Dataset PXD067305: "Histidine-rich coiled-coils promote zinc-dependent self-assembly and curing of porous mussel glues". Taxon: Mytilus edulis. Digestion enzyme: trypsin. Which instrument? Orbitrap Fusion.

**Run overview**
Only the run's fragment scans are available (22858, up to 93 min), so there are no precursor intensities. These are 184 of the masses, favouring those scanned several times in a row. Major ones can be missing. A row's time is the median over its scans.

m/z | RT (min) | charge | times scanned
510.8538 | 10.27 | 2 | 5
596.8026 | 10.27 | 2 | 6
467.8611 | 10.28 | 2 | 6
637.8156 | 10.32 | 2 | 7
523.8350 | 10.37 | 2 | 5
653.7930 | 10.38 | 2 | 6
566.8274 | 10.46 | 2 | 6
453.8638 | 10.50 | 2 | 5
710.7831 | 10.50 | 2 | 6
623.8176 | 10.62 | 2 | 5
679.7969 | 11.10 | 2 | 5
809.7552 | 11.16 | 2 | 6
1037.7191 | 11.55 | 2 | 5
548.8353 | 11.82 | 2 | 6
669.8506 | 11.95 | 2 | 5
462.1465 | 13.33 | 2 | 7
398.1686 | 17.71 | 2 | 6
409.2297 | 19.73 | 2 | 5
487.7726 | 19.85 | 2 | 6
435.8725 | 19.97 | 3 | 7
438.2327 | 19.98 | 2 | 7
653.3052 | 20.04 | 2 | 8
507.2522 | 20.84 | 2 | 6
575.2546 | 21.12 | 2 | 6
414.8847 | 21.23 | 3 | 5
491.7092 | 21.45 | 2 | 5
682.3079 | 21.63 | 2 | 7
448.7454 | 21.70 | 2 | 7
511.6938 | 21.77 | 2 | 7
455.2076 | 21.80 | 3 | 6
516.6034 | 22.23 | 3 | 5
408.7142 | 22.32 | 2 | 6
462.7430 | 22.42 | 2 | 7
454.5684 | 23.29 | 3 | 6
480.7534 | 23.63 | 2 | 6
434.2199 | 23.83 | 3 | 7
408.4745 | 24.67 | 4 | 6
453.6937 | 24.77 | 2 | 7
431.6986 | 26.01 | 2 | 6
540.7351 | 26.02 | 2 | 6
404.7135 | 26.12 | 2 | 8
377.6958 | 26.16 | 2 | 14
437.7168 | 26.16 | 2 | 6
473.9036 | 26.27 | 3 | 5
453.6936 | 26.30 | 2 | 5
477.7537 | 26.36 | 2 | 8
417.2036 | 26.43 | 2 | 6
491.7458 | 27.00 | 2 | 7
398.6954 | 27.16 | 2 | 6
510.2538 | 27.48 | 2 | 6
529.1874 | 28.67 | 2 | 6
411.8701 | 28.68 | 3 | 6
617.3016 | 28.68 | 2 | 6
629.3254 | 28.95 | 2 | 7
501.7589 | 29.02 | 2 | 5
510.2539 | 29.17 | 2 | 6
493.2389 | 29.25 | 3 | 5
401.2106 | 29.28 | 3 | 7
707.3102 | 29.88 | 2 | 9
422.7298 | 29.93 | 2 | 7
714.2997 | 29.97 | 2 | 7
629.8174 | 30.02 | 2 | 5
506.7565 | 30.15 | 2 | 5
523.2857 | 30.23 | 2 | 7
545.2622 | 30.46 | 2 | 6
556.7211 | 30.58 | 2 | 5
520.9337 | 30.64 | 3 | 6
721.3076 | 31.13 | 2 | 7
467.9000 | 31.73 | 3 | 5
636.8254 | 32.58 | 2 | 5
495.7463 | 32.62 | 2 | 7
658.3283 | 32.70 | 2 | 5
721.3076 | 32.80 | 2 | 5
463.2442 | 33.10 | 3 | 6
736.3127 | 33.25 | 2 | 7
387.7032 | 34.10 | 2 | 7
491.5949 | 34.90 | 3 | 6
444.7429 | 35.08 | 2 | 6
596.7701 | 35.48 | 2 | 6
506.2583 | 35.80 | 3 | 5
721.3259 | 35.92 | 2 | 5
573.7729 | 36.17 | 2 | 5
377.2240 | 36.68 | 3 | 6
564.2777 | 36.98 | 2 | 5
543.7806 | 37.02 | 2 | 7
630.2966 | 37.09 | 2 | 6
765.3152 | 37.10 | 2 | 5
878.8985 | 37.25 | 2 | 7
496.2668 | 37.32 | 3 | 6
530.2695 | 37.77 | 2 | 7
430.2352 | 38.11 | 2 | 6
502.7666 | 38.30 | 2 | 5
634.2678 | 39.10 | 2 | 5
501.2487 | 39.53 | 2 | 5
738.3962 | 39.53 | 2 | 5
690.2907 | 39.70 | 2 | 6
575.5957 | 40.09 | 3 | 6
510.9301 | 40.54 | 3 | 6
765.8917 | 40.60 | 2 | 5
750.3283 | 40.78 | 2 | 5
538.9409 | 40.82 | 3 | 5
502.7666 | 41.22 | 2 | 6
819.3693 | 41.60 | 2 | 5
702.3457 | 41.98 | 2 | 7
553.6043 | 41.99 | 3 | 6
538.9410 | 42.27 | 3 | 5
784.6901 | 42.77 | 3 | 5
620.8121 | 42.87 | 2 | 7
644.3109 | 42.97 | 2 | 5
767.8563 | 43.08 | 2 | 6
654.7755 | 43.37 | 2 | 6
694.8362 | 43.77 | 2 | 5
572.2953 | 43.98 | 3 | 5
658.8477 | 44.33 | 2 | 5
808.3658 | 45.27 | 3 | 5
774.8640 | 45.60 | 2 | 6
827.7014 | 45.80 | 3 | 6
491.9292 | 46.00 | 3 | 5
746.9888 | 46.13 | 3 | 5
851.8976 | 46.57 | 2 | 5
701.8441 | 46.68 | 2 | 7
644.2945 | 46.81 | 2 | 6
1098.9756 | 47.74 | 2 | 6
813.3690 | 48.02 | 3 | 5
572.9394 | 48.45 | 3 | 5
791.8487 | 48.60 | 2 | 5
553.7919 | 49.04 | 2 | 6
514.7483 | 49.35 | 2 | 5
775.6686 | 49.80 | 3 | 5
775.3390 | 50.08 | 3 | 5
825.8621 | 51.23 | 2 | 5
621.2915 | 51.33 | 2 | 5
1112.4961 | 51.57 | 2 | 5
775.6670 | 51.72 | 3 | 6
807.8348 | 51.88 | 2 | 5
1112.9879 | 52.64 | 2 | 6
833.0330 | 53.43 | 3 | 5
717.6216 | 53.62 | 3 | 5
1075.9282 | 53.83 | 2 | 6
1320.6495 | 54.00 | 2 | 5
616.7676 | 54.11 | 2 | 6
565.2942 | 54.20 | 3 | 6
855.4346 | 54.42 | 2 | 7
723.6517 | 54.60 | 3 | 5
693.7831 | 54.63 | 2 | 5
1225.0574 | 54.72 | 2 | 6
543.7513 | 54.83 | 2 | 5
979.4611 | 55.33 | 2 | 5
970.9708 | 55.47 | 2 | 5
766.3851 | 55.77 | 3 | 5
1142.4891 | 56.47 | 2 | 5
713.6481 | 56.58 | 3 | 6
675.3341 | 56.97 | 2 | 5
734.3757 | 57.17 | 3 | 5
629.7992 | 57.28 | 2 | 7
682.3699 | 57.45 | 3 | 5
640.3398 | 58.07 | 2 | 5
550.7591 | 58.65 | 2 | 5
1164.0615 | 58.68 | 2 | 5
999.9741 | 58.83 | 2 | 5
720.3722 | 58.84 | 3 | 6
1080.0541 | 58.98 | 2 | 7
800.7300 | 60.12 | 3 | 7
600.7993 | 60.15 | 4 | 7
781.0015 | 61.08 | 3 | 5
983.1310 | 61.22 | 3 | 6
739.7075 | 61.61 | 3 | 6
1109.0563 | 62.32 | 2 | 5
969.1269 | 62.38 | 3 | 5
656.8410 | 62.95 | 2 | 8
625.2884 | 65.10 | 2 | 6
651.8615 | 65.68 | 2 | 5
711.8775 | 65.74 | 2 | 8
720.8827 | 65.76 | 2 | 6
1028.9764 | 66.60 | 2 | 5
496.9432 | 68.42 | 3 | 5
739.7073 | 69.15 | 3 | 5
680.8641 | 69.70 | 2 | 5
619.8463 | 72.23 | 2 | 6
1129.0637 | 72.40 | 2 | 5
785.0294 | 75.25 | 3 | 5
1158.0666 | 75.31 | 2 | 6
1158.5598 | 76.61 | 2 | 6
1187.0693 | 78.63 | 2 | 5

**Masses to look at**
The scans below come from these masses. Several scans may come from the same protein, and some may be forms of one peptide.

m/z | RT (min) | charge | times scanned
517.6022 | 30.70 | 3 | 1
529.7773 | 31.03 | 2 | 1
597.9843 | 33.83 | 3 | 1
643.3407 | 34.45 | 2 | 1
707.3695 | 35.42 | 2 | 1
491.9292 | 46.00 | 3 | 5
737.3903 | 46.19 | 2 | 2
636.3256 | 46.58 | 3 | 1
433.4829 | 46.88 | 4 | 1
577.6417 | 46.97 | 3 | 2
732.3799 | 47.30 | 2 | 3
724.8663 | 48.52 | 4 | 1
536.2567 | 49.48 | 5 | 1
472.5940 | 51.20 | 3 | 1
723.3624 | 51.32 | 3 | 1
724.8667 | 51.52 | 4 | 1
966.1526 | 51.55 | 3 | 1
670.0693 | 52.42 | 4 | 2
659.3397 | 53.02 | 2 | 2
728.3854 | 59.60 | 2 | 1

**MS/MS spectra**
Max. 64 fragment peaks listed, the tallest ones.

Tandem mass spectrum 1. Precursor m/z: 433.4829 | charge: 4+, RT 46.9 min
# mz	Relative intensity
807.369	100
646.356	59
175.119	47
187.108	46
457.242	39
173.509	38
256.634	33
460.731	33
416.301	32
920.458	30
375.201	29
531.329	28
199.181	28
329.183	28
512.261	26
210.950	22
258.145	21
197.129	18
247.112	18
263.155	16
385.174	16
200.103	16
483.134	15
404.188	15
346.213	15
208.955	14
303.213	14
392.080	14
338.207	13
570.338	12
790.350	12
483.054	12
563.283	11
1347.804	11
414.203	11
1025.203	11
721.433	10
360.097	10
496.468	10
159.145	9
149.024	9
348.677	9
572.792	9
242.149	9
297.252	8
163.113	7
Candidate: AK(+58.01)AQLQILC(+58.01)DDLKR
How sure: 70%
Competing matches: something else - 30%
Peak identities:
* 175.119 = y1
* 200.103 = internal-AQ
* 242.149 = internal-QL
* 258.145 = b2
* 303.213 = y2
* 329.183 = b3
* 392.080 = internal-C(+58.01)DD
* 404.188 = y6++
* 416.301 = y3
* 457.242 = b4
* 460.731 = y7++
* 531.329 = y4
* 572.792 = y9-NH3++
* 646.356 = y5
* 790.350 = y6-NH3
* 807.369 = y6
* 920.458 = y7

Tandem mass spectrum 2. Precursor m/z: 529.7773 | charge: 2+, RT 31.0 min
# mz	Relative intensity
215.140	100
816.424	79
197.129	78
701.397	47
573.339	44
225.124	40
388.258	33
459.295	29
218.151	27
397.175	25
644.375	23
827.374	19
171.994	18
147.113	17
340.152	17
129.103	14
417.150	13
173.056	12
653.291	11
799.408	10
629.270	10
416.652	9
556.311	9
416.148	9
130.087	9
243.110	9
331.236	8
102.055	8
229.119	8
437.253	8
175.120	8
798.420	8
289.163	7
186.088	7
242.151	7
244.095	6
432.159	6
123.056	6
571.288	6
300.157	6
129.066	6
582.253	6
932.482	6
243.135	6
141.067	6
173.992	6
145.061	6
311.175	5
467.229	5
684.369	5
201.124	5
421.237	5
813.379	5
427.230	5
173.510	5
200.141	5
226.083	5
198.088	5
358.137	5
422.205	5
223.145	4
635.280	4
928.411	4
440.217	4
Candidate: ELDGANAGLAK
How sure: 99%
Peak identities:
* 102.055 = a1
* 129.066 = internal-GA
* 129.103 = y1-H2O
* 130.087 = y1-NH3
* 145.061 = internal-DG-CO
* 147.113 = y1
* 173.056 = internal-DG
* 186.088 = internal-AN
* 200.141 = y2-H2O
* 201.124 = y2-NH3
* 215.140 = a2
* 218.151 = y2
* 225.124 = b2-H2O
* 229.119 = internal-LD
* 242.151 = internal-AGL
* 243.110 = internal-GAN
* 243.135 = b2
* 244.095 = internal-DGA
* 331.236 = y3
* 340.152 = b3-H2O
* 358.137 = internal-DGAN
* 388.258 = y4
* 397.175 = b4-H2O
* 459.295 = y5
* 556.311 = y6-NH3
* 573.339 = y6
* 582.253 = b6-H2O
* 644.375 = y7
* 653.291 = b7-H2O
* 684.369 = y8-NH3
* 701.397 = y8
* 798.420 = y9-H2O
* 816.424 = y9

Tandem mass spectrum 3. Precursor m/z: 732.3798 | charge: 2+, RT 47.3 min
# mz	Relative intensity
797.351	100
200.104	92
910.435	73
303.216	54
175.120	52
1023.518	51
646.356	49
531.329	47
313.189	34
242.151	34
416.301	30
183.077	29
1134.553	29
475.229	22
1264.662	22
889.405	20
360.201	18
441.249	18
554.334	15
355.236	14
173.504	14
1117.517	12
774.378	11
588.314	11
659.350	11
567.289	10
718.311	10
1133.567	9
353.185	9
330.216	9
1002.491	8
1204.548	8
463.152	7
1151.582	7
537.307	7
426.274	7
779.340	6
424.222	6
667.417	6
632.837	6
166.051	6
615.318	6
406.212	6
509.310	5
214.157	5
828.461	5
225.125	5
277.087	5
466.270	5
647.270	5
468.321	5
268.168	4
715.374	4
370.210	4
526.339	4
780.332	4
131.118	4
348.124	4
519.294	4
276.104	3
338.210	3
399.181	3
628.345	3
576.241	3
Candidate: AQLQILC(+47.98)DDLKR
How sure: 90%
Peak identities:
* 175.120 = y1
* 183.077 = b2-NH3
* 200.104 = b2
* 214.157 = internal-QL-CO
* 242.151 = internal-QL
* 303.216 = y2
* 313.189 = b3
* 355.236 = internal-LQI
* 370.210 = internal-QLQ
* 399.181 = y6++
* 416.301 = y3
* 424.222 = b4-NH3
* 441.249 = b4
* 468.321 = internal-LQIL
* 526.339 = a5
* 531.329 = y4
* 537.307 = b5-NH3
* 554.334 = b5
* 567.289 = y9-H2O++
* 628.345 = y5-H2O
* 632.837 = y10++
* 646.356 = y5
* 667.417 = b6
* 779.340 = y6-H2O
* 797.351 = y6
* 910.435 = y7
* 1023.518 = y8
* 1133.567 = y9-H2O
* 1134.553 = y9-NH3
* 1151.582 = y9
* 1264.662 = y10

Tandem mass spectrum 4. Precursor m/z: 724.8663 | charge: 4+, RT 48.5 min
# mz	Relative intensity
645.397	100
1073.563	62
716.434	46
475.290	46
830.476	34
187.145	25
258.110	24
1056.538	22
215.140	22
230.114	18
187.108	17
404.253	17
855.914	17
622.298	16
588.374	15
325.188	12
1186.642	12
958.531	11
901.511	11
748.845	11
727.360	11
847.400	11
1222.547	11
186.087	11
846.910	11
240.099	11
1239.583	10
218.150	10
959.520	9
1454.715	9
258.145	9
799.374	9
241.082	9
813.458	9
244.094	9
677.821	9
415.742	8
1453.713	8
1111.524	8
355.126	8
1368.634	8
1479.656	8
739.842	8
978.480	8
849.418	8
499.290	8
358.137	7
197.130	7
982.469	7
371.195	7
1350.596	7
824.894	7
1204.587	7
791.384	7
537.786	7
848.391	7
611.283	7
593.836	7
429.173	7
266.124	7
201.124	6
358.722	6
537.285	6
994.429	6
Candidate: LTQENFDLQHQVQELDGANAGLAK(+58.01)AK
How sure: 65%
Competing matches: LTQENFDLQHQVQELDGANAGLAKAK(+58.01) - 5%; something else - 30%
These differ only in where the modification sits.
Peak identities for the leading candidate:
* 186.087 = internal-AN
* 187.145 = a2
* 197.130 = b2-H2O
* 201.124 = y2-NH3
* 215.140 = b2
* 218.150 = y2
* 230.114 = internal-TQ
* 240.099 = internal-QE-H2O
* 244.094 = internal-EN
* 258.110 = internal-QE
* 258.145 = internal-AK(+58.01)
* 266.124 = internal-QH
* 325.188 = b3-H2O
* 358.137 = internal-DGAN
* 358.722 = y7++
* 371.195 = internal-QEL
* 404.253 = y3
* 415.742 = y8++
* 475.290 = y4
* 537.285 = y11++
* 537.786 = y11++ 13C
* 588.374 = y5
* 645.397 = y6
* 677.821 = b11++
* 716.434 = y7
* 727.360 = b12++
* 791.384 = b13++
* 813.458 = y8-NH3
* 830.476 = y8
* 846.910 = b14-H2O++
* 847.400 = b14-NH3++
* 855.914 = b14++
* 901.511 = y9
* 958.531 = y10
* 1056.538 = y11-NH3
* 1073.563 = y11
* 1186.642 = y12
* 1453.713 = b12
* 1454.715 = b12 13C

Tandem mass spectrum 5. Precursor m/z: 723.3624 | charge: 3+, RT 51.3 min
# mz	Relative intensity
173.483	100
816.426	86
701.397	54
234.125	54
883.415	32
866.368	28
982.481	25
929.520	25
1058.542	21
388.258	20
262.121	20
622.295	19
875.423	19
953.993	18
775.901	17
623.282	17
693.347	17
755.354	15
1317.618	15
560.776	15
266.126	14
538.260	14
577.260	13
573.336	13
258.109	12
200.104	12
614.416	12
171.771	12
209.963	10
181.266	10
Against scan 2, this peptide measures about 1109.53 Da heavier. The peaks in common include that scan's y4, y6, y8 and y9.
Candidate: NFDLQHQVQELDGANAGLAK
How sure: 99%
Peak identities:
* 234.125 = a2
* 258.109 = internal-QE
* 262.121 = b2
* 266.126 = internal-QH
* 388.258 = y4
* 573.336 = y6
* 701.397 = y8
* 755.354 = b6
* 775.901 = y15++
* 816.426 = y9
* 883.415 = b7
* 929.520 = y10
* 953.993 = y18++
* 982.481 = b8
* 1058.542 = y11

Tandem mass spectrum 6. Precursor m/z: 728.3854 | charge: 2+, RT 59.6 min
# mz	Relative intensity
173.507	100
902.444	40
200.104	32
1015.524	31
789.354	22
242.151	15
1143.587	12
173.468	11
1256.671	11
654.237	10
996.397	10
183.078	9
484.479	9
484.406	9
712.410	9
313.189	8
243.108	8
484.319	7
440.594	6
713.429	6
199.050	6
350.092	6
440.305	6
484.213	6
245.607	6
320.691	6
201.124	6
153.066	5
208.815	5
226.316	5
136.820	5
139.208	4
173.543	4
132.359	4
Candidate: AQLQILC(+58.01)D(-18.01)DLKR
How sure: 20%
Competing matches: AQLQILC(+58.01)DD(-18.01)LKR - 20%; something else - 60%
These differ only in where the modification sits.
Peak identities for the leading candidate:
* 183.078 = b2-NH3
* 200.104 = b2
* 313.189 = b3
* 789.354 = y6
* 902.444 = y7
* 1015.524 = y8
* 1143.587 = y9
* 1256.671 = y10

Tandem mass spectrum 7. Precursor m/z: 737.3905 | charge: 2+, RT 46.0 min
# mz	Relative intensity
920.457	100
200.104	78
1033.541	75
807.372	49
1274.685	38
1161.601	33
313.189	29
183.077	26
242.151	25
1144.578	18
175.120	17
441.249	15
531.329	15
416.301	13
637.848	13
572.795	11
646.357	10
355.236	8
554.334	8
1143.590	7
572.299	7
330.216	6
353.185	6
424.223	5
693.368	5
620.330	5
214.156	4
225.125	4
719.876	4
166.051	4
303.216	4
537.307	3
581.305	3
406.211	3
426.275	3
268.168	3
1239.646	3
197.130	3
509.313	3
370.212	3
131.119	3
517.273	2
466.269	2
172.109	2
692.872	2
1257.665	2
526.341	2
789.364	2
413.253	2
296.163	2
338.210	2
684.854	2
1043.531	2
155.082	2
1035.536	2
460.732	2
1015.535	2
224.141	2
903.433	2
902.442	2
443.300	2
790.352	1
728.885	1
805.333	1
Compared with scan 3, this peptide measures about 10.02 Da heavier. Recurring here: that scan's b3, b4, b5, y1, y2, y3, y4 and y5. Moved by the same mass: that scan's y6 to 807.372, y7 to 920.457, y8 to 1033.541, y9 to 1161.601, y10 to 1274.685.
Candidate: AQLQILC(+58.01)DDLKR
How sure: 99%
Peak identities:
* 172.109 = a2
* 175.120 = y1
* 183.077 = b2-NH3
* 200.104 = b2
* 214.156 = internal-QL-CO
* 242.151 = internal-QL
* 296.163 = b3-NH3
* 303.216 = y2
* 313.189 = b3
* 355.236 = internal-LQI
* 370.212 = internal-QLQ
* 413.253 = a4
* 416.301 = y3
* 424.223 = b4-NH3
* 441.249 = b4
* 460.732 = y7++
* 517.273 = y8++
* 526.341 = a5
* 531.329 = y4
* 537.307 = b5-NH3
* 554.334 = b5
* 572.299 = y9-H2O++
* 572.795 = y9-NH3++
* 581.305 = y9++
* 637.848 = y10++
* 646.357 = y5
* 692.872 = y11-H2O++
* 693.368 = y11-NH3++
* 728.885 = precursor-NH3++
* 789.364 = y6-H2O
* 790.352 = y6-NH3
* 807.372 = y6
* 902.442 = y7-H2O
* 903.433 = y7-NH3
* 920.457 = y7
* 1015.535 = y8-H2O
* 1033.541 = y8
* 1143.590 = y9-H2O
* 1144.578 = y9-NH3
* 1161.601 = y9
* 1257.665 = y10-NH3
* 1274.685 = y10

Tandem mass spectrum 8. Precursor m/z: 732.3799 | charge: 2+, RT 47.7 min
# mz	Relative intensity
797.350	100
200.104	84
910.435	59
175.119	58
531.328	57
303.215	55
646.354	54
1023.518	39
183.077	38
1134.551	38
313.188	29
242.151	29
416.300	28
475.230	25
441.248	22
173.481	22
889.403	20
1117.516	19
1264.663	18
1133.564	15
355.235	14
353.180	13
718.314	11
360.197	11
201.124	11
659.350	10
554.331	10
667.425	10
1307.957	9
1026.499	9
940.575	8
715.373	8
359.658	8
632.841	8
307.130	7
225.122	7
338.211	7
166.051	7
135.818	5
Same precursor as scan 3 and at about the same time. The peaks in common include scan 3's y2, y3, y4, y5, y6, y7, y8 and y10.
Candidate: AQLQILC(+47.98)DDLKR
How sure: 90%
Peak identities:
* 175.119 = y1
* 183.077 = b2-NH3
* 200.104 = b2
* 242.151 = internal-QL
* 303.215 = y2
* 313.188 = b3
* 355.235 = internal-LQI
* 416.300 = y3
* 441.248 = b4
* 531.328 = y4
* 554.331 = b5
* 646.354 = y5
* 797.350 = y6
* 910.435 = y7
* 1023.518 = y8
* 1133.564 = y9-H2O
* 1134.551 = y9-NH3
* 1264.663 = y10

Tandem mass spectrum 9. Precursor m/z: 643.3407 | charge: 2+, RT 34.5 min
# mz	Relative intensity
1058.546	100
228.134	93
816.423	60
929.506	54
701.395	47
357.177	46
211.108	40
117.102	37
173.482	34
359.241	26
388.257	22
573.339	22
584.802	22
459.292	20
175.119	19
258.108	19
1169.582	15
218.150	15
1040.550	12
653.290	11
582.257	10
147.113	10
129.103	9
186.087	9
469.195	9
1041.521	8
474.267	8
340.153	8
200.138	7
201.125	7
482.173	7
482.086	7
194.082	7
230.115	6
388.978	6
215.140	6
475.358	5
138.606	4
Against scan 2, this peptide measures about 227.13 Da heavier. Shared peaks include scan 2's y1, y2, y4, y5, y6, y8 and y9.
Candidate: VQELDGANAGLAK
How sure: 99%
Peak identities:
* 129.103 = y1-H2O
* 147.113 = y1
* 186.087 = internal-AN
* 200.138 = a2
* 201.125 = y2-NH3
* 211.108 = b2-NH3
* 218.150 = y2
* 228.134 = b2
* 230.115 = internal-QE-CO
* 258.108 = internal-QE
* 340.153 = b3-NH3
* 357.177 = b3
* 388.257 = y4
* 459.292 = y5
* 573.339 = y6
* 584.802 = y12-H2O++
* 701.395 = y8
* 816.423 = y9
* 929.506 = y10
* 1041.521 = y11-NH3
* 1058.546 = y11
* 1169.582 = y12-NH3

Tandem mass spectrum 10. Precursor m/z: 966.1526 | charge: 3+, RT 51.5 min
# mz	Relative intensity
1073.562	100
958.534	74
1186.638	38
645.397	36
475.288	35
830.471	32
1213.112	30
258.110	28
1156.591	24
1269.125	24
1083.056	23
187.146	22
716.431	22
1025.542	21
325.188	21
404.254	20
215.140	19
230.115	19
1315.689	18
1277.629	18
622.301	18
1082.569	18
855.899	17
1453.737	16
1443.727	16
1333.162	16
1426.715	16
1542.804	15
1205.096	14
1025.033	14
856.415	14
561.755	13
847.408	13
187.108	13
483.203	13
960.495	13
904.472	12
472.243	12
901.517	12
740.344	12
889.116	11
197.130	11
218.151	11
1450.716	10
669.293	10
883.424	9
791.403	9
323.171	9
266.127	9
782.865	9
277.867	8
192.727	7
Candidate: LTQENFDLQHQVQELDGANAGLAK(+58.01)AK
How sure: 75%
Competing matches: something else - 25%
Peak identities:
* 187.146 = a2
* 197.130 = b2-H2O
* 215.140 = b2
* 218.151 = y2
* 230.115 = internal-TQ
* 258.110 = internal-QE
* 266.127 = internal-QH
* 325.188 = b3-H2O
* 404.254 = y3
* 472.243 = b4
* 475.288 = y4
* 645.397 = y6
* 716.431 = y7
* 782.865 = b13-NH3++
* 830.471 = y8
* 847.408 = b14-NH3++
* 855.899 = b14++
* 901.517 = y9
* 904.472 = y17++
* 958.534 = y10
* 960.495 = precursor-NH3+++
* 1025.033 = y19++
* 1025.542 = y19++ 13C
* 1073.562 = y11
* 1082.569 = y20++
* 1186.638 = y12
* 1213.112 = y22++
* 1269.125 = y23-NH3++
* 1277.629 = y23++
* 1315.689 = y13
* 1333.162 = y24-NH3++
* 1426.715 = y14-NH3
* 1443.727 = y14
* 1542.804 = y15

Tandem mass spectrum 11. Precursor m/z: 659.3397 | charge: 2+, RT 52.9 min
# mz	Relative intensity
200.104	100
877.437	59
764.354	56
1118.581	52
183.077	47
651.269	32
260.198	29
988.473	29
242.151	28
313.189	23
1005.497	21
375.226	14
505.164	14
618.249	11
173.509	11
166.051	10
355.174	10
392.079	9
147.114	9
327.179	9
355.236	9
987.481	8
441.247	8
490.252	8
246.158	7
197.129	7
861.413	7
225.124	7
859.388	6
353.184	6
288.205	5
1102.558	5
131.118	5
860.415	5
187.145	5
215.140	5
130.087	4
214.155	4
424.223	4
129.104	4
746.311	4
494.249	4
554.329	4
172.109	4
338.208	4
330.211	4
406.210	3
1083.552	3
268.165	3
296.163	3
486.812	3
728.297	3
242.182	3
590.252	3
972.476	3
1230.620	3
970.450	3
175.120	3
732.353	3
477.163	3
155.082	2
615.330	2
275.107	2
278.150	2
Compared with scan 7, this peptide measures about 156.10 Da lighter. The peaks in common include that scan's b2, b3, b4 and b5. Shifted by that mass: scan 7's y2 to 147.114 (y1 here), y3 to 260.198 (y2 here), y4 to 375.226 (y3 here), y5 to 490.252 (y4 here), y6 to 651.269 (y5 here).
Candidate: AQLQILC(+58.01)DDLK
How sure: 99%
Peak identities:
* 129.104 = y1-H2O
* 130.087 = y1-NH3
* 147.114 = y1
* 172.109 = a2
* 183.077 = b2-NH3
* 200.104 = b2
* 214.155 = internal-QL-CO
* 242.151 = internal-QL
* 260.198 = y2
* 275.107 = internal-LC(+58.01)
* 296.163 = b3-NH3
* 313.189 = b3
* 355.236 = internal-LQI
* 375.226 = y3
* 392.079 = internal-C(+58.01)DD
* 424.223 = b4-NH3
* 441.247 = b4
* 490.252 = y4
* 494.249 = y8-H2O++
* 505.164 = internal-LC(+58.01)DD
* 554.329 = b5
* 651.269 = y5
* 764.354 = y6
* 860.415 = y7-NH3
* 877.437 = y7
* 987.481 = y8-H2O
* 988.473 = y8-NH3
* 1005.497 = y8
* 1118.581 = y9

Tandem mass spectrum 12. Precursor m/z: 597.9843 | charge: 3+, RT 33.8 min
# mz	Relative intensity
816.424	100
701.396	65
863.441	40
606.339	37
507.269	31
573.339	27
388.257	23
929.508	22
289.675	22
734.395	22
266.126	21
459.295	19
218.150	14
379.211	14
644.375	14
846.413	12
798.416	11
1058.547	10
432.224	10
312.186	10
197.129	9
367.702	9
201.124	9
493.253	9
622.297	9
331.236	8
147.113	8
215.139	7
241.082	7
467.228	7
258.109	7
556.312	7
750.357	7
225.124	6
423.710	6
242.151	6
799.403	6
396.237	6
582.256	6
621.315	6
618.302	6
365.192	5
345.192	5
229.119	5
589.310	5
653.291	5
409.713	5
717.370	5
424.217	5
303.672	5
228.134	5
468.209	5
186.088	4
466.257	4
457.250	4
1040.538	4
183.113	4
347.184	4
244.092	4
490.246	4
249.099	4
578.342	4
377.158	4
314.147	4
Compared with scan 5, this peptide measures about 376.13 Da lighter. Recurring here: that scan's y4, y6, y8, y9, y10 and y11. Moved by the same mass: scan 5's b6 to 379.211 (b3 here), b7 to 507.269 (b4 here), b8 to 606.339 (b5 here).
Candidate: LQHQVQELDGANAGLAK
How sure: 99%
Peak identities:
* 147.113 = y1
* 186.088 = internal-AN
* 201.124 = y2-NH3
* 218.150 = y2
* 225.124 = b2-NH3
* 228.134 = internal-QV
* 229.119 = internal-LD
* 242.151 = b2
* 244.092 = internal-DGA
* 258.109 = internal-QE
* 266.126 = internal-QH
* 303.672 = b5++
* 314.147 = internal-GANA
* 331.236 = y3
* 365.192 = internal-HQV
* 367.702 = b6++
* 379.211 = b3
* 388.257 = y4
* 423.710 = b7-NH3++
* 432.224 = b7++
* 459.295 = y5
* 490.246 = b4-NH3
* 493.253 = internal-QHQV
* 507.269 = b4
* 556.312 = y6-NH3
* 573.339 = y6
* 578.342 = a5
* 589.310 = b5-NH3
* 606.339 = b5
* 644.375 = y7
* 701.396 = y8
* 717.370 = b6-NH3
* 734.395 = b6
* 798.416 = y9-H2O
* 799.403 = y9-NH3
* 816.424 = y9
* 846.413 = b7-NH3
* 863.441 = b7
* 929.508 = y10
* 1040.538 = y11-H2O
* 1058.547 = y11

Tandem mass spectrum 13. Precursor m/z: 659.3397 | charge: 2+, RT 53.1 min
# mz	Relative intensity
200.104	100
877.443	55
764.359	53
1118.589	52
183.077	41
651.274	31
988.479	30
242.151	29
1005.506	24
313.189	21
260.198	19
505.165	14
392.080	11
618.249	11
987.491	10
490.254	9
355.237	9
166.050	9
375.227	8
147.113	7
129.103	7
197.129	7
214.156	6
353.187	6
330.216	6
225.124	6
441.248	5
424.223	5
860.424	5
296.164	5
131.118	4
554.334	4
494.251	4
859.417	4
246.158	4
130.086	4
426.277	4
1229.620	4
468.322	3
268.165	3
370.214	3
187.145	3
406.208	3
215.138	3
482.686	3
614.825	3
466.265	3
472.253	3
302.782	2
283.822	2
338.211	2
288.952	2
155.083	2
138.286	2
The same precursor as scan 11 and at about the same time. Recurring here: that scan's y2, y3, y4, y5, y6, y7, y8 and y9.
Candidate: AQLQILC(+58.01)DDLK
How sure: 99%
Peak identities:
* 129.103 = y1-H2O
* 130.086 = y1-NH3
* 147.113 = y1
* 183.077 = b2-NH3
* 200.104 = b2
* 214.156 = internal-QL-CO
* 242.151 = internal-QL
* 260.198 = y2
* 296.164 = b3-NH3
* 313.189 = b3
* 355.237 = internal-LQI
* 370.214 = internal-QLQ
* 375.227 = y3
* 392.080 = internal-C(+58.01)DD
* 424.223 = b4-NH3
* 441.248 = b4
* 468.322 = internal-LQIL
* 490.254 = y4
* 494.251 = y8-H2O++
* 505.165 = internal-LC(+58.01)DD
* 554.334 = b5
* 614.825 = y10-H2O++
* 651.274 = y5
* 764.359 = y6
* 859.417 = y7-H2O
* 860.424 = y7-NH3
* 877.443 = y7
* 987.491 = y8-H2O
* 988.479 = y8-NH3
* 1005.506 = y8
* 1118.589 = y9
* 1229.620 = y10-NH3

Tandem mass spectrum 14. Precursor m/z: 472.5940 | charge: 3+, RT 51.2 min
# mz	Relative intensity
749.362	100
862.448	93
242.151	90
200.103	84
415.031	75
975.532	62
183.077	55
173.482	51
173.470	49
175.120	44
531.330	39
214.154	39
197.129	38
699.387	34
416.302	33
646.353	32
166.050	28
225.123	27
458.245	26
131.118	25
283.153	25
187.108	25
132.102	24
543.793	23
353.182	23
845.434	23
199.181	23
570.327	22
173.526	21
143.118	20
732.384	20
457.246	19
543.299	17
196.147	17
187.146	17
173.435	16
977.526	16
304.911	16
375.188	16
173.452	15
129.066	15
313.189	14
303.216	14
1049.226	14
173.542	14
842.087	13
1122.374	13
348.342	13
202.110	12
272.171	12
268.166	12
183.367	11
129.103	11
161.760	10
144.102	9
Compared with scan 7, the neutral mass is about 58.01 Da lighter. Shared peaks include scan 7's b2, b3, y1, y2, y3, y4 and y5. Moved by the same mass: that scan's y6 to 749.362, y7 to 862.448, y8 to 975.532.
Candidate: AQLQILCDDLKR
How sure: 99%
Peak identities:
* 175.120 = y1
* 183.077 = b2-NH3
* 200.103 = b2
* 214.154 = internal-QL-CO
* 242.151 = internal-QL
* 303.216 = y2
* 313.189 = b3
* 375.188 = y6++
* 416.302 = y3
* 458.245 = internal-QILC
* 531.330 = y4
* 543.299 = y9-H2O++
* 543.793 = y9-NH3++
* 646.353 = y5
* 749.362 = y6
* 862.448 = y7
* 975.532 = y8

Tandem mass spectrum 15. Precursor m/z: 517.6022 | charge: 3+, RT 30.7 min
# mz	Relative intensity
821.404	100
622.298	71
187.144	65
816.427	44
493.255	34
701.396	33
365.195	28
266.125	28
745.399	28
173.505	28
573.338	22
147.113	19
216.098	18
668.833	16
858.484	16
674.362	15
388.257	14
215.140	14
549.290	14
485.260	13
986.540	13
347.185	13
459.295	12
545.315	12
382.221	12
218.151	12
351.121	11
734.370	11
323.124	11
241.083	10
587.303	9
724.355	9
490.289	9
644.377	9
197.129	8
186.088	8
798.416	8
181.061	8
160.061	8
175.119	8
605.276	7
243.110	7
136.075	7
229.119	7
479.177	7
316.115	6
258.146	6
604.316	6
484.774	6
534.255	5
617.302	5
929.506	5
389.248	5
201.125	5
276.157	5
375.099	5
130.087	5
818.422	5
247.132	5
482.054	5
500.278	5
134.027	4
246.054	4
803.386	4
Against scan 12, the neutral mass is about 241.15 Da lighter. Shared peaks include that scan's y2, y4, y5, y6, y7, y8, y9 and y10. Moved by the same mass, divided by the ion's charge: scan 12's b4 to 266.125 (b2 here), b5 to 365.195 (b3 here), b6 to 493.255 (b4 here), b6++ to 247.132 (b4++ here), b7 to 622.298 (b5 here).
Candidate: HQVQELDGANAGLAK
How sure: 99%
Peak identities:
* 130.087 = y1-NH3
* 147.113 = y1
* 201.125 = y2-NH3
* 218.151 = y2
* 243.110 = internal-GAN
* 247.132 = b4++
* 266.125 = b2
* 347.185 = b3-H2O
* 365.195 = b3
* 388.257 = y4
* 459.295 = y5
* 493.255 = b4
* 573.338 = y6
* 605.276 = b5-NH3
* 622.298 = b5
* 644.377 = y7
* 701.396 = y8
* 798.416 = y9-H2O
* 816.427 = y9
* 929.506 = y10

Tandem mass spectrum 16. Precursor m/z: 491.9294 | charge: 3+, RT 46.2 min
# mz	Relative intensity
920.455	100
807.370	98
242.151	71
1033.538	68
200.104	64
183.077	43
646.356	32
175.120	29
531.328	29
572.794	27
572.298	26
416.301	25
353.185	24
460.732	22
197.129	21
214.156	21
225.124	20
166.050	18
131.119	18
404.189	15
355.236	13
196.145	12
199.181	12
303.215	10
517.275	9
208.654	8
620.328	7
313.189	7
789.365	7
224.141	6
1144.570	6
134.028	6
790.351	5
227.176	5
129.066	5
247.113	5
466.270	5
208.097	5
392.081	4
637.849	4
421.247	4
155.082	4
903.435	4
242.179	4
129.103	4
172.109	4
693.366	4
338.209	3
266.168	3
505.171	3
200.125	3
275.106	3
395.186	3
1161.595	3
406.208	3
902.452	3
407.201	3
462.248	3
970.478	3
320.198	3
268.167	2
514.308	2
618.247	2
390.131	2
Same neutral mass as scan 7, in a different charge state and at about the same time. Recurring here: that scan's y5, y6, y7, y7++, y8, y8++, y9 and y10++.
Candidate: AQLQILC(+58.01)DDLKR
How sure: 99%
Peak identities:
* 172.109 = a2
* 175.120 = y1
* 183.077 = b2-NH3
* 199.181 = internal-IL-CO
* 200.104 = b2
* 208.654 = y3++
* 214.156 = internal-QL-CO
* 227.176 = internal-IL
* 242.151 = internal-QL
* 247.113 = internal-LC(+58.01)-CO
* 266.168 = y4++
* 275.106 = internal-LC(+58.01)
* 303.215 = y2
* 313.189 = b3
* 355.236 = internal-LQI
* 392.081 = internal-C(+58.01)DD
* 395.186 = y6-H2O++
* 404.189 = y6++
* 416.301 = y3
* 460.732 = y7++
* 517.275 = y8++
* 531.328 = y4
* 572.298 = y9-H2O++
* 572.794 = y9-NH3++
* 637.849 = y10++
* 646.356 = y5
* 693.366 = y11-NH3++
* 789.365 = y6-H2O
* 790.351 = y6-NH3
* 807.370 = y6
* 902.452 = y7-H2O
* 903.435 = y7-NH3
* 920.455 = y7
* 1033.538 = y8
* 1144.570 = y9-NH3
* 1161.595 = y9

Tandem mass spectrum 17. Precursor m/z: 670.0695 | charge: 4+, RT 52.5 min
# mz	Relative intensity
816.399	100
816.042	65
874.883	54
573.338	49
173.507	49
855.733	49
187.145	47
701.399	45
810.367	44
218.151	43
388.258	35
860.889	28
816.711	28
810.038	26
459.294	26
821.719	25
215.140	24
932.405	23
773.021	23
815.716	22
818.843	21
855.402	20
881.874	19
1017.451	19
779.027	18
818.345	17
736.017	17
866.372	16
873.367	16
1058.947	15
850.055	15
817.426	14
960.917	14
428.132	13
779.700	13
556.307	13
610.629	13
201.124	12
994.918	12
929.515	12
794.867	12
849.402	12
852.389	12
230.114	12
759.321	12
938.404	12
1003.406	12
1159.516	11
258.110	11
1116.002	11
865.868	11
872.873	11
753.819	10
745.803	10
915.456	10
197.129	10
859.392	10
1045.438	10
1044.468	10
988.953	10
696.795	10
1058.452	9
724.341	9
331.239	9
Candidate: unassigned

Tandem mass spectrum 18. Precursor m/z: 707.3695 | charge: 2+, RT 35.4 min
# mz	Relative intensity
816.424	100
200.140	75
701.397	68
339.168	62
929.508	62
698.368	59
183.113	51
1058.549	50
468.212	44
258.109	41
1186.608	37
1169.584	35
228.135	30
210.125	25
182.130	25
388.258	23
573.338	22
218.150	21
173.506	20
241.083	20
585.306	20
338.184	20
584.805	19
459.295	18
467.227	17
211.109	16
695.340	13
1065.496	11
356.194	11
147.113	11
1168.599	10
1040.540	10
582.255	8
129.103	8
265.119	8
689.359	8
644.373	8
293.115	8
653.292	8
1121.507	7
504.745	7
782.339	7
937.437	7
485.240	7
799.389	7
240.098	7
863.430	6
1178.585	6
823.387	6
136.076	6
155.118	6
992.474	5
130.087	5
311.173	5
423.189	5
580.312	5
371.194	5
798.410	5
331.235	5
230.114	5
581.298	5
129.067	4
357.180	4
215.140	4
Compared with scan 9, this peptide measures about 128.06 Da heavier. Recurring here: scan 9's y2, y4, y5, y6, y8, y9, y10 and y11. Shifted by that mass: that scan's b2 to 356.194 (b3 here), b3 to 485.240 (b4 here).
Candidate: QVQELDGANAGLAK
How sure: 99%
Peak identities:
* 129.067 = internal-GA
* 129.103 = y1-H2O
* 130.087 = y1-NH3
* 147.113 = y1
* 200.140 = a2
* 210.125 = b2-H2O
* 211.109 = b2-NH3
* 218.150 = y2
* 228.135 = b2
* 230.114 = internal-QE-CO
* 240.098 = internal-QE-H2O
* 258.109 = internal-QE
* 331.235 = y3
* 338.184 = b3-H2O
* 339.168 = b3-NH3
* 356.194 = b3
* 357.180 = internal-VQE
* 371.194 = internal-QEL
* 388.258 = y4
* 459.295 = y5
* 467.227 = b4-H2O
* 468.212 = b4-NH3
* 485.240 = b4
* 573.338 = y6
* 580.312 = b5-H2O
* 581.298 = b5-NH3
* 584.805 = y12-H2O++
* 585.306 = y12-H2O++ 13C
* 644.373 = y7
* 695.340 = b6-H2O
* 698.368 = precursor-H2O++
* 701.397 = y8
* 798.410 = y9-H2O
* 799.389 = y9-NH3
* 816.424 = y9
* 929.508 = y10
* 937.437 = b9-H2O
* 1040.540 = y11-H2O
* 1058.549 = y11
* 1065.496 = b11-H2O
* 1168.599 = y12-H2O
* 1169.584 = y12-NH3
* 1178.585 = b12-H2O
* 1186.608 = y12

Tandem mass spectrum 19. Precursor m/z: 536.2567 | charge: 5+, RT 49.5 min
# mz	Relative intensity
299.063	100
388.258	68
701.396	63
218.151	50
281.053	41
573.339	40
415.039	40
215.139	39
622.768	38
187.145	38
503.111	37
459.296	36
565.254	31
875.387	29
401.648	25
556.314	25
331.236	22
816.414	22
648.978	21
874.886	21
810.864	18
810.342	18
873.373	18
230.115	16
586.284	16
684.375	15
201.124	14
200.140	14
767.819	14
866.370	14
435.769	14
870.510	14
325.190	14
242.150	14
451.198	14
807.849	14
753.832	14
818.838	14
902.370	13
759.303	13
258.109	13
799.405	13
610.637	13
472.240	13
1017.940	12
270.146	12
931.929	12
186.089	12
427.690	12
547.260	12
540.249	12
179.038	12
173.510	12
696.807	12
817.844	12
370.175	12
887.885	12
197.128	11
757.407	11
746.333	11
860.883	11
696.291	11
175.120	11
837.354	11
Against scan 5, the neutral mass is about 509.18 Da heavier. Shared peaks include scan 5's y4, y6, y8 and y9.
Candidate: LTQENFDLQHQVQELDGANAGLAK with a calcium ion in place of two protons (+37.947 Da); the site is not settled
How sure: 90%
Peak identities:
* 186.089 = internal-AN
* 187.145 = a2
* 197.128 = b2-H2O
* 200.140 = y2-H2O
* 201.124 = y2-NH3
* 215.139 = b2
* 218.151 = y2
* 230.115 = internal-TQ
* 242.150 = internal-LQ
* 258.109 = internal-QE
* 325.190 = b3-H2O
* 331.236 = y3
* 388.258 = y4
* 459.296 = y5
* 472.240 = b4
* 556.314 = y6-NH3
* 573.339 = y6
* 586.284 = b5
* 648.978 = y18+++
* 684.375 = y8-NH3
* 696.807 = b11++
* 701.396 = y8
* 746.333 = b12++
* 799.405 = y9-NH3
* 816.414 = y9
* 866.370 = b14-NH3++
* 874.886 = b14++
* 875.387 = b14++ 13C

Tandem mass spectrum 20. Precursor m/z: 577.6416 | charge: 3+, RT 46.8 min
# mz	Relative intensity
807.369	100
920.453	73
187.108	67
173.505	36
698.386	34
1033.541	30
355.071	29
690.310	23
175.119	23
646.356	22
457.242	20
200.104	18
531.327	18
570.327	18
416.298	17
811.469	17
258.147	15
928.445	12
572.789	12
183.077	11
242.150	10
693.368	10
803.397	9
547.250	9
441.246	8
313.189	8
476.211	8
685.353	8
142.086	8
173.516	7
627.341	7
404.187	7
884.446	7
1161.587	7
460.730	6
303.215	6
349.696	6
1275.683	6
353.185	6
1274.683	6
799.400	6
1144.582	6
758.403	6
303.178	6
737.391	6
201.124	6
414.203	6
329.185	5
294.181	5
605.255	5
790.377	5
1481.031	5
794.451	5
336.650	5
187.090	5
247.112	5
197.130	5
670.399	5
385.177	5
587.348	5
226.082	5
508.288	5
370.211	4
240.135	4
Relative to scan 7, this peptide measures about 257.14 Da heavier. The peaks in common include that scan's y4, y5, y6, y7, y7++, y8, y9 and y10. Moved by the same mass: scan 7's b2 to 457.242 (b4 here), b3 to 570.327 (b5 here), b4 to 698.386 (b6 here), b5 to 811.469 (b7 here).
Candidate: AK(+58.01)AQLQILC(+58.01)DDLKR
How sure: 75%
Competing matches: something else - 25%
Peak identities:
* 175.119 = y1
* 200.104 = internal-AQ
* 240.135 = b2-H2O
* 242.150 = internal-QL
* 258.147 = b2
* 303.215 = y2
* 313.189 = internal-AQL
* 329.185 = b3
* 349.696 = b6++
* 370.211 = internal-QLQ
* 404.187 = y6++
* 416.298 = y3
* 441.246 = internal-AQLQ
* 457.242 = b4
* 460.730 = y7++
* 531.327 = y4
* 570.327 = b5
* 572.789 = y9-NH3++
* 646.356 = y5
* 698.386 = b6
* 737.391 = y12++
* 794.451 = b7-NH3
* 807.369 = y6
* 811.469 = b7
* 920.453 = y7
* 1033.541 = y8
* 1144.582 = y9-NH3
* 1161.587 = y9
* 1274.683 = y10
* 1275.683 = y10 13C

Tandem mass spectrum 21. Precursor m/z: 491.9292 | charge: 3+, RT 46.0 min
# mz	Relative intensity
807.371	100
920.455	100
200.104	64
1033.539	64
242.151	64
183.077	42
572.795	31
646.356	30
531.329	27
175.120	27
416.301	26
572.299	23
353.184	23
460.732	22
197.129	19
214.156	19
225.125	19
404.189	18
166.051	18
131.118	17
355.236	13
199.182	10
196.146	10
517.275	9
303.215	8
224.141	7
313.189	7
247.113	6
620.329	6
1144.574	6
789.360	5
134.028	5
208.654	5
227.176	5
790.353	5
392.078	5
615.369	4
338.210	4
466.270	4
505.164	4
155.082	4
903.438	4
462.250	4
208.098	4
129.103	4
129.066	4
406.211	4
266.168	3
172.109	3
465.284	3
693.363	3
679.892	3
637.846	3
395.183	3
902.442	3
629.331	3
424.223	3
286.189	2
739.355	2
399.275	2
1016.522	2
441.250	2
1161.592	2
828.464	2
The same precursor as scan 16 and at about the same time. Shared peaks include that scan's y6, y6++, y7, y7++, y8, y8++, y9 and y10++.
Candidate: AQLQILC(+58.01)DDLKR
How sure: 99%
Peak identities:
* 172.109 = a2
* 175.120 = y1
* 183.077 = b2-NH3
* 199.182 = internal-IL-CO
* 200.104 = b2
* 208.654 = y3++
* 214.156 = internal-QL-CO
* 227.176 = internal-IL
* 242.151 = internal-QL
* 266.168 = y4++
* 286.189 = y2-NH3
* 303.215 = y2
* 313.189 = b3
* 355.236 = internal-LQI
* 392.078 = internal-C(+58.01)DD
* 395.183 = y6-H2O++
* 399.275 = y3-NH3
* 404.189 = y6++
* 416.301 = y3
* 424.223 = b4-NH3
* 441.250 = b4
* 460.732 = y7++
* 505.164 = internal-LC(+58.01)DD
* 517.275 = y8++
* 531.329 = y4
* 572.299 = y9-H2O++
* 572.795 = y9-NH3++
* 629.331 = y5-NH3
* 637.846 = y10++
* 646.356 = y5
* 693.363 = y11-NH3++
* 789.360 = y6-H2O
* 790.353 = y6-NH3
* 807.371 = y6
* 902.442 = y7-H2O
* 903.438 = y7-NH3
* 920.455 = y7
* 1016.522 = y8-NH3
* 1033.539 = y8
* 1144.574 = y9-NH3
* 1161.592 = y9

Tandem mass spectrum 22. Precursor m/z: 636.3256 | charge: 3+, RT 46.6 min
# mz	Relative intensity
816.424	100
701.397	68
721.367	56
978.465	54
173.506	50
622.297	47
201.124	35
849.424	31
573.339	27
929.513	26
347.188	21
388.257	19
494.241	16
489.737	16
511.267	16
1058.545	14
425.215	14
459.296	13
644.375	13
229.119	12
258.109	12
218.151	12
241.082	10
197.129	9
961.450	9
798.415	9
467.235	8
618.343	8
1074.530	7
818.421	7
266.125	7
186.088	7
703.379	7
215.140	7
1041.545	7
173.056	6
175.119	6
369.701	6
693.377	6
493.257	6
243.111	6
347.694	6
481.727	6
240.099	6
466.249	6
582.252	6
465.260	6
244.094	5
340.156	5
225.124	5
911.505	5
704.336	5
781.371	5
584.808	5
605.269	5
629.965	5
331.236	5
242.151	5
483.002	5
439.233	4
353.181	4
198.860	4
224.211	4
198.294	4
Compared with scan 12, this peptide measures about 115.02 Da heavier. The peaks in common include scan 12's y4, y5, y6, y7, y8, y9, y10 and y11. Moved by the same mass, divided by the ion's charge: that scan's b3 to 494.241 (b4 here), b4 to 622.297 (b5 here), b5 to 721.367 (b6 here), b6 to 849.424 (b7 here), b6++ to 425.215 (b7++ here).
Candidate: DLQHQVQELDGANAGLAK
How sure: 99%
Peak identities:
* 173.056 = internal-DG
* 186.088 = internal-AN
* 201.124 = a2
* 218.151 = y2
* 229.119 = b2
* 240.099 = internal-QE-H2O
* 242.151 = internal-LQ
* 243.111 = internal-GAN
* 244.094 = internal-DGA
* 258.109 = internal-QE
* 266.125 = internal-QH
* 331.236 = y3
* 340.156 = b3-NH3
* 388.257 = y4
* 425.215 = b7++
* 459.296 = y5
* 465.260 = y10++
* 489.737 = b8++
* 493.257 = internal-QHQV
* 494.241 = b4
* 573.339 = y6
* 584.808 = y12-H2O++
* 605.269 = b5-NH3
* 622.297 = b5
* 644.375 = y7
* 701.397 = y8
* 704.336 = b6-NH3
* 721.367 = b6
* 798.415 = y9-H2O
* 816.424 = y9
* 849.424 = b7
* 911.505 = y10-H2O
* 929.513 = y10
* 961.450 = b8-NH3
* 978.465 = b8
* 1058.545 = y11
* 1074.530 = b9-NH3

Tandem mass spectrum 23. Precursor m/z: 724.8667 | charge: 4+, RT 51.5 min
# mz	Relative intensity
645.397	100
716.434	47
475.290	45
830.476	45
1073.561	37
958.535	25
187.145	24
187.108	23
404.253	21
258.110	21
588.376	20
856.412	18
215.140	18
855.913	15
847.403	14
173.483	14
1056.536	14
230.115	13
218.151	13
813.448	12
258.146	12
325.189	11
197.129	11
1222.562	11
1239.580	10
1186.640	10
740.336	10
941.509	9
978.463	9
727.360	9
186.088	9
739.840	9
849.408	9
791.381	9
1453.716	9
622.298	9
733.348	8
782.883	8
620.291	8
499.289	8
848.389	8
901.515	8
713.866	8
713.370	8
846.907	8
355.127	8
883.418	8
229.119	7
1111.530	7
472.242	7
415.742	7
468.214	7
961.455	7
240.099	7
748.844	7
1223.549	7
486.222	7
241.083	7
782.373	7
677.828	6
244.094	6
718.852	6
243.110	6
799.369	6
Relative to scan 19, the neutral mass is about 219.19 Da heavier. Shared peaks include scan 19's b2, b4 and y2. Shifted by that mass, divided by the ion's charge: scan 19's b12++ to 855.913 (b14++ here).
Candidate: LTQENFDLQHQVQELDGANAGLAK(+58.01)AK
How sure: 65%
Competing matches: LTQENFDLQHQVQELDGANAGLAKAK(+58.01) - 5%; something else - 30%
These differ only in where the modification sits.
Peak identities for the leading candidate:
* 186.088 = internal-AN
* 187.145 = a2
* 197.129 = b2-H2O
* 215.140 = b2
* 218.151 = y2
* 229.119 = internal-DL
* 230.115 = internal-TQ
* 240.099 = internal-QE-H2O
* 243.110 = internal-GAN
* 244.094 = internal-EN
* 258.110 = internal-QE
* 258.146 = internal-AK(+58.01)
* 325.189 = b3-H2O
* 404.253 = y3
* 415.742 = y8++
* 472.242 = b4
* 475.290 = y4
* 486.222 = internal-QELD
* 588.376 = y5
* 645.397 = y6
* 677.828 = b11++
* 713.370 = y14-H2O++
* 713.866 = y14-NH3++
* 716.434 = y7
* 718.852 = b12-NH3++
* 727.360 = b12++
* 733.348 = b6
* 782.883 = b13-NH3++
* 813.448 = y8-NH3
* 830.476 = y8
* 846.907 = b14-H2O++
* 847.403 = b14-NH3++
* 848.389 = b7
* 855.913 = b14++
* 856.412 = b14++ 13C
* 901.515 = y9
* 941.509 = y10-NH3
* 958.535 = y10
* 1056.536 = y11-NH3
* 1073.561 = y11
* 1186.640 = y12
* 1453.716 = b12

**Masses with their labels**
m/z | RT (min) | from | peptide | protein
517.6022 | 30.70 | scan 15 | HQVQELDGANAGLAK | Paramyosin (A0A8S3RM96)
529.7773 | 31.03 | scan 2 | ELDGANAGLAK | Paramyosin (A0A8S3RM96)
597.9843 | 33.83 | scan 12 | LQHQVQELDGANAGLAK | Paramyosin (A0A8S3RM96)
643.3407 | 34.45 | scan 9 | VQELDGANAGLAK | Paramyosin (A0A8S3RM96)
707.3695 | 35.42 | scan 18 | QVQELDGANAGLAK | Paramyosin (A0A8S3RM96)
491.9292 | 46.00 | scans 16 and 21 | AQLQILC(+58.01)DDLKR | Paramyosin (A0A8S3RM96)
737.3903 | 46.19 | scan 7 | AQLQILC(+58.01)DDLKR | Paramyosin (A0A8S3RM96)
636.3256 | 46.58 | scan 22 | DLQHQVQELDGANAGLAK | Paramyosin (A0A8S3RM96)
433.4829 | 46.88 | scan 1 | AK(+58.01)AQLQILC(+58.01)DDLKR (uncertain) | Paramyosin (A0A8S3RM96), if the peptide is right
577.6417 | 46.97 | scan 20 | AK(+58.01)AQLQILC(+58.01)DDLKR (uncertain) | Paramyosin (A0A8S3RM96), if the peptide is right
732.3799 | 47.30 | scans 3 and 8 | AQLQILC(+47.98)DDLKR | Paramyosin (A0A8S3RM96)
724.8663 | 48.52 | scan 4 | LTQENFDLQHQVQELDGANAGLAK(+58.01)AK (uncertain) | Paramyosin (A0A8S3RM96), if the peptide is right
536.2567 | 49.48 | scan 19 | LTQENFDLQHQVQELDGANAGLAK and a calcium ion in place of two protons (+37.947 Da), position not fixed by the fragments | Paramyosin (A0A8S3RM96)
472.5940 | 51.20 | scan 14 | AQLQILCDDLKR | Paramyosin (A0A8S3RM96)
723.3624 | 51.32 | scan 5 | NFDLQHQVQELDGANAGLAK | Paramyosin (A0A8S3RM96)
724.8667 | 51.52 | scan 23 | LTQENFDLQHQVQELDGANAGLAK(+58.01)AK (uncertain) | Paramyosin (A0A8S3RM96), if the peptide is right
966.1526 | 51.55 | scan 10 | LTQENFDLQHQVQELDGANAGLAK(+58.01)AK (uncertain) | Paramyosin (A0A8S3RM96), if the peptide is right
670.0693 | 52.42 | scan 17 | unlabelled | -
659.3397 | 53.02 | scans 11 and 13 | AQLQILC(+58.01)DDLK | Paramyosin (A0A8S3RM96)
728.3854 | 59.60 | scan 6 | AQLQILC(+58.01)D(-18.01)DLKR (only a guess) | Paramyosin (A0A8S3RM96), if the peptide is right

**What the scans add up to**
- Scans 2, 3, 5, 7, 8, 9, 11, 12, 13, 14, 15, 16, 18, 19, 21 and 22: 10 peptides of Paramyosin (MEDL_24660, A0A8S3RM96). These scans cover residues 206-229 and 232-243 of its 869 residues. Scans 1, 4, 6, 10, 20 and 23 may belong here too.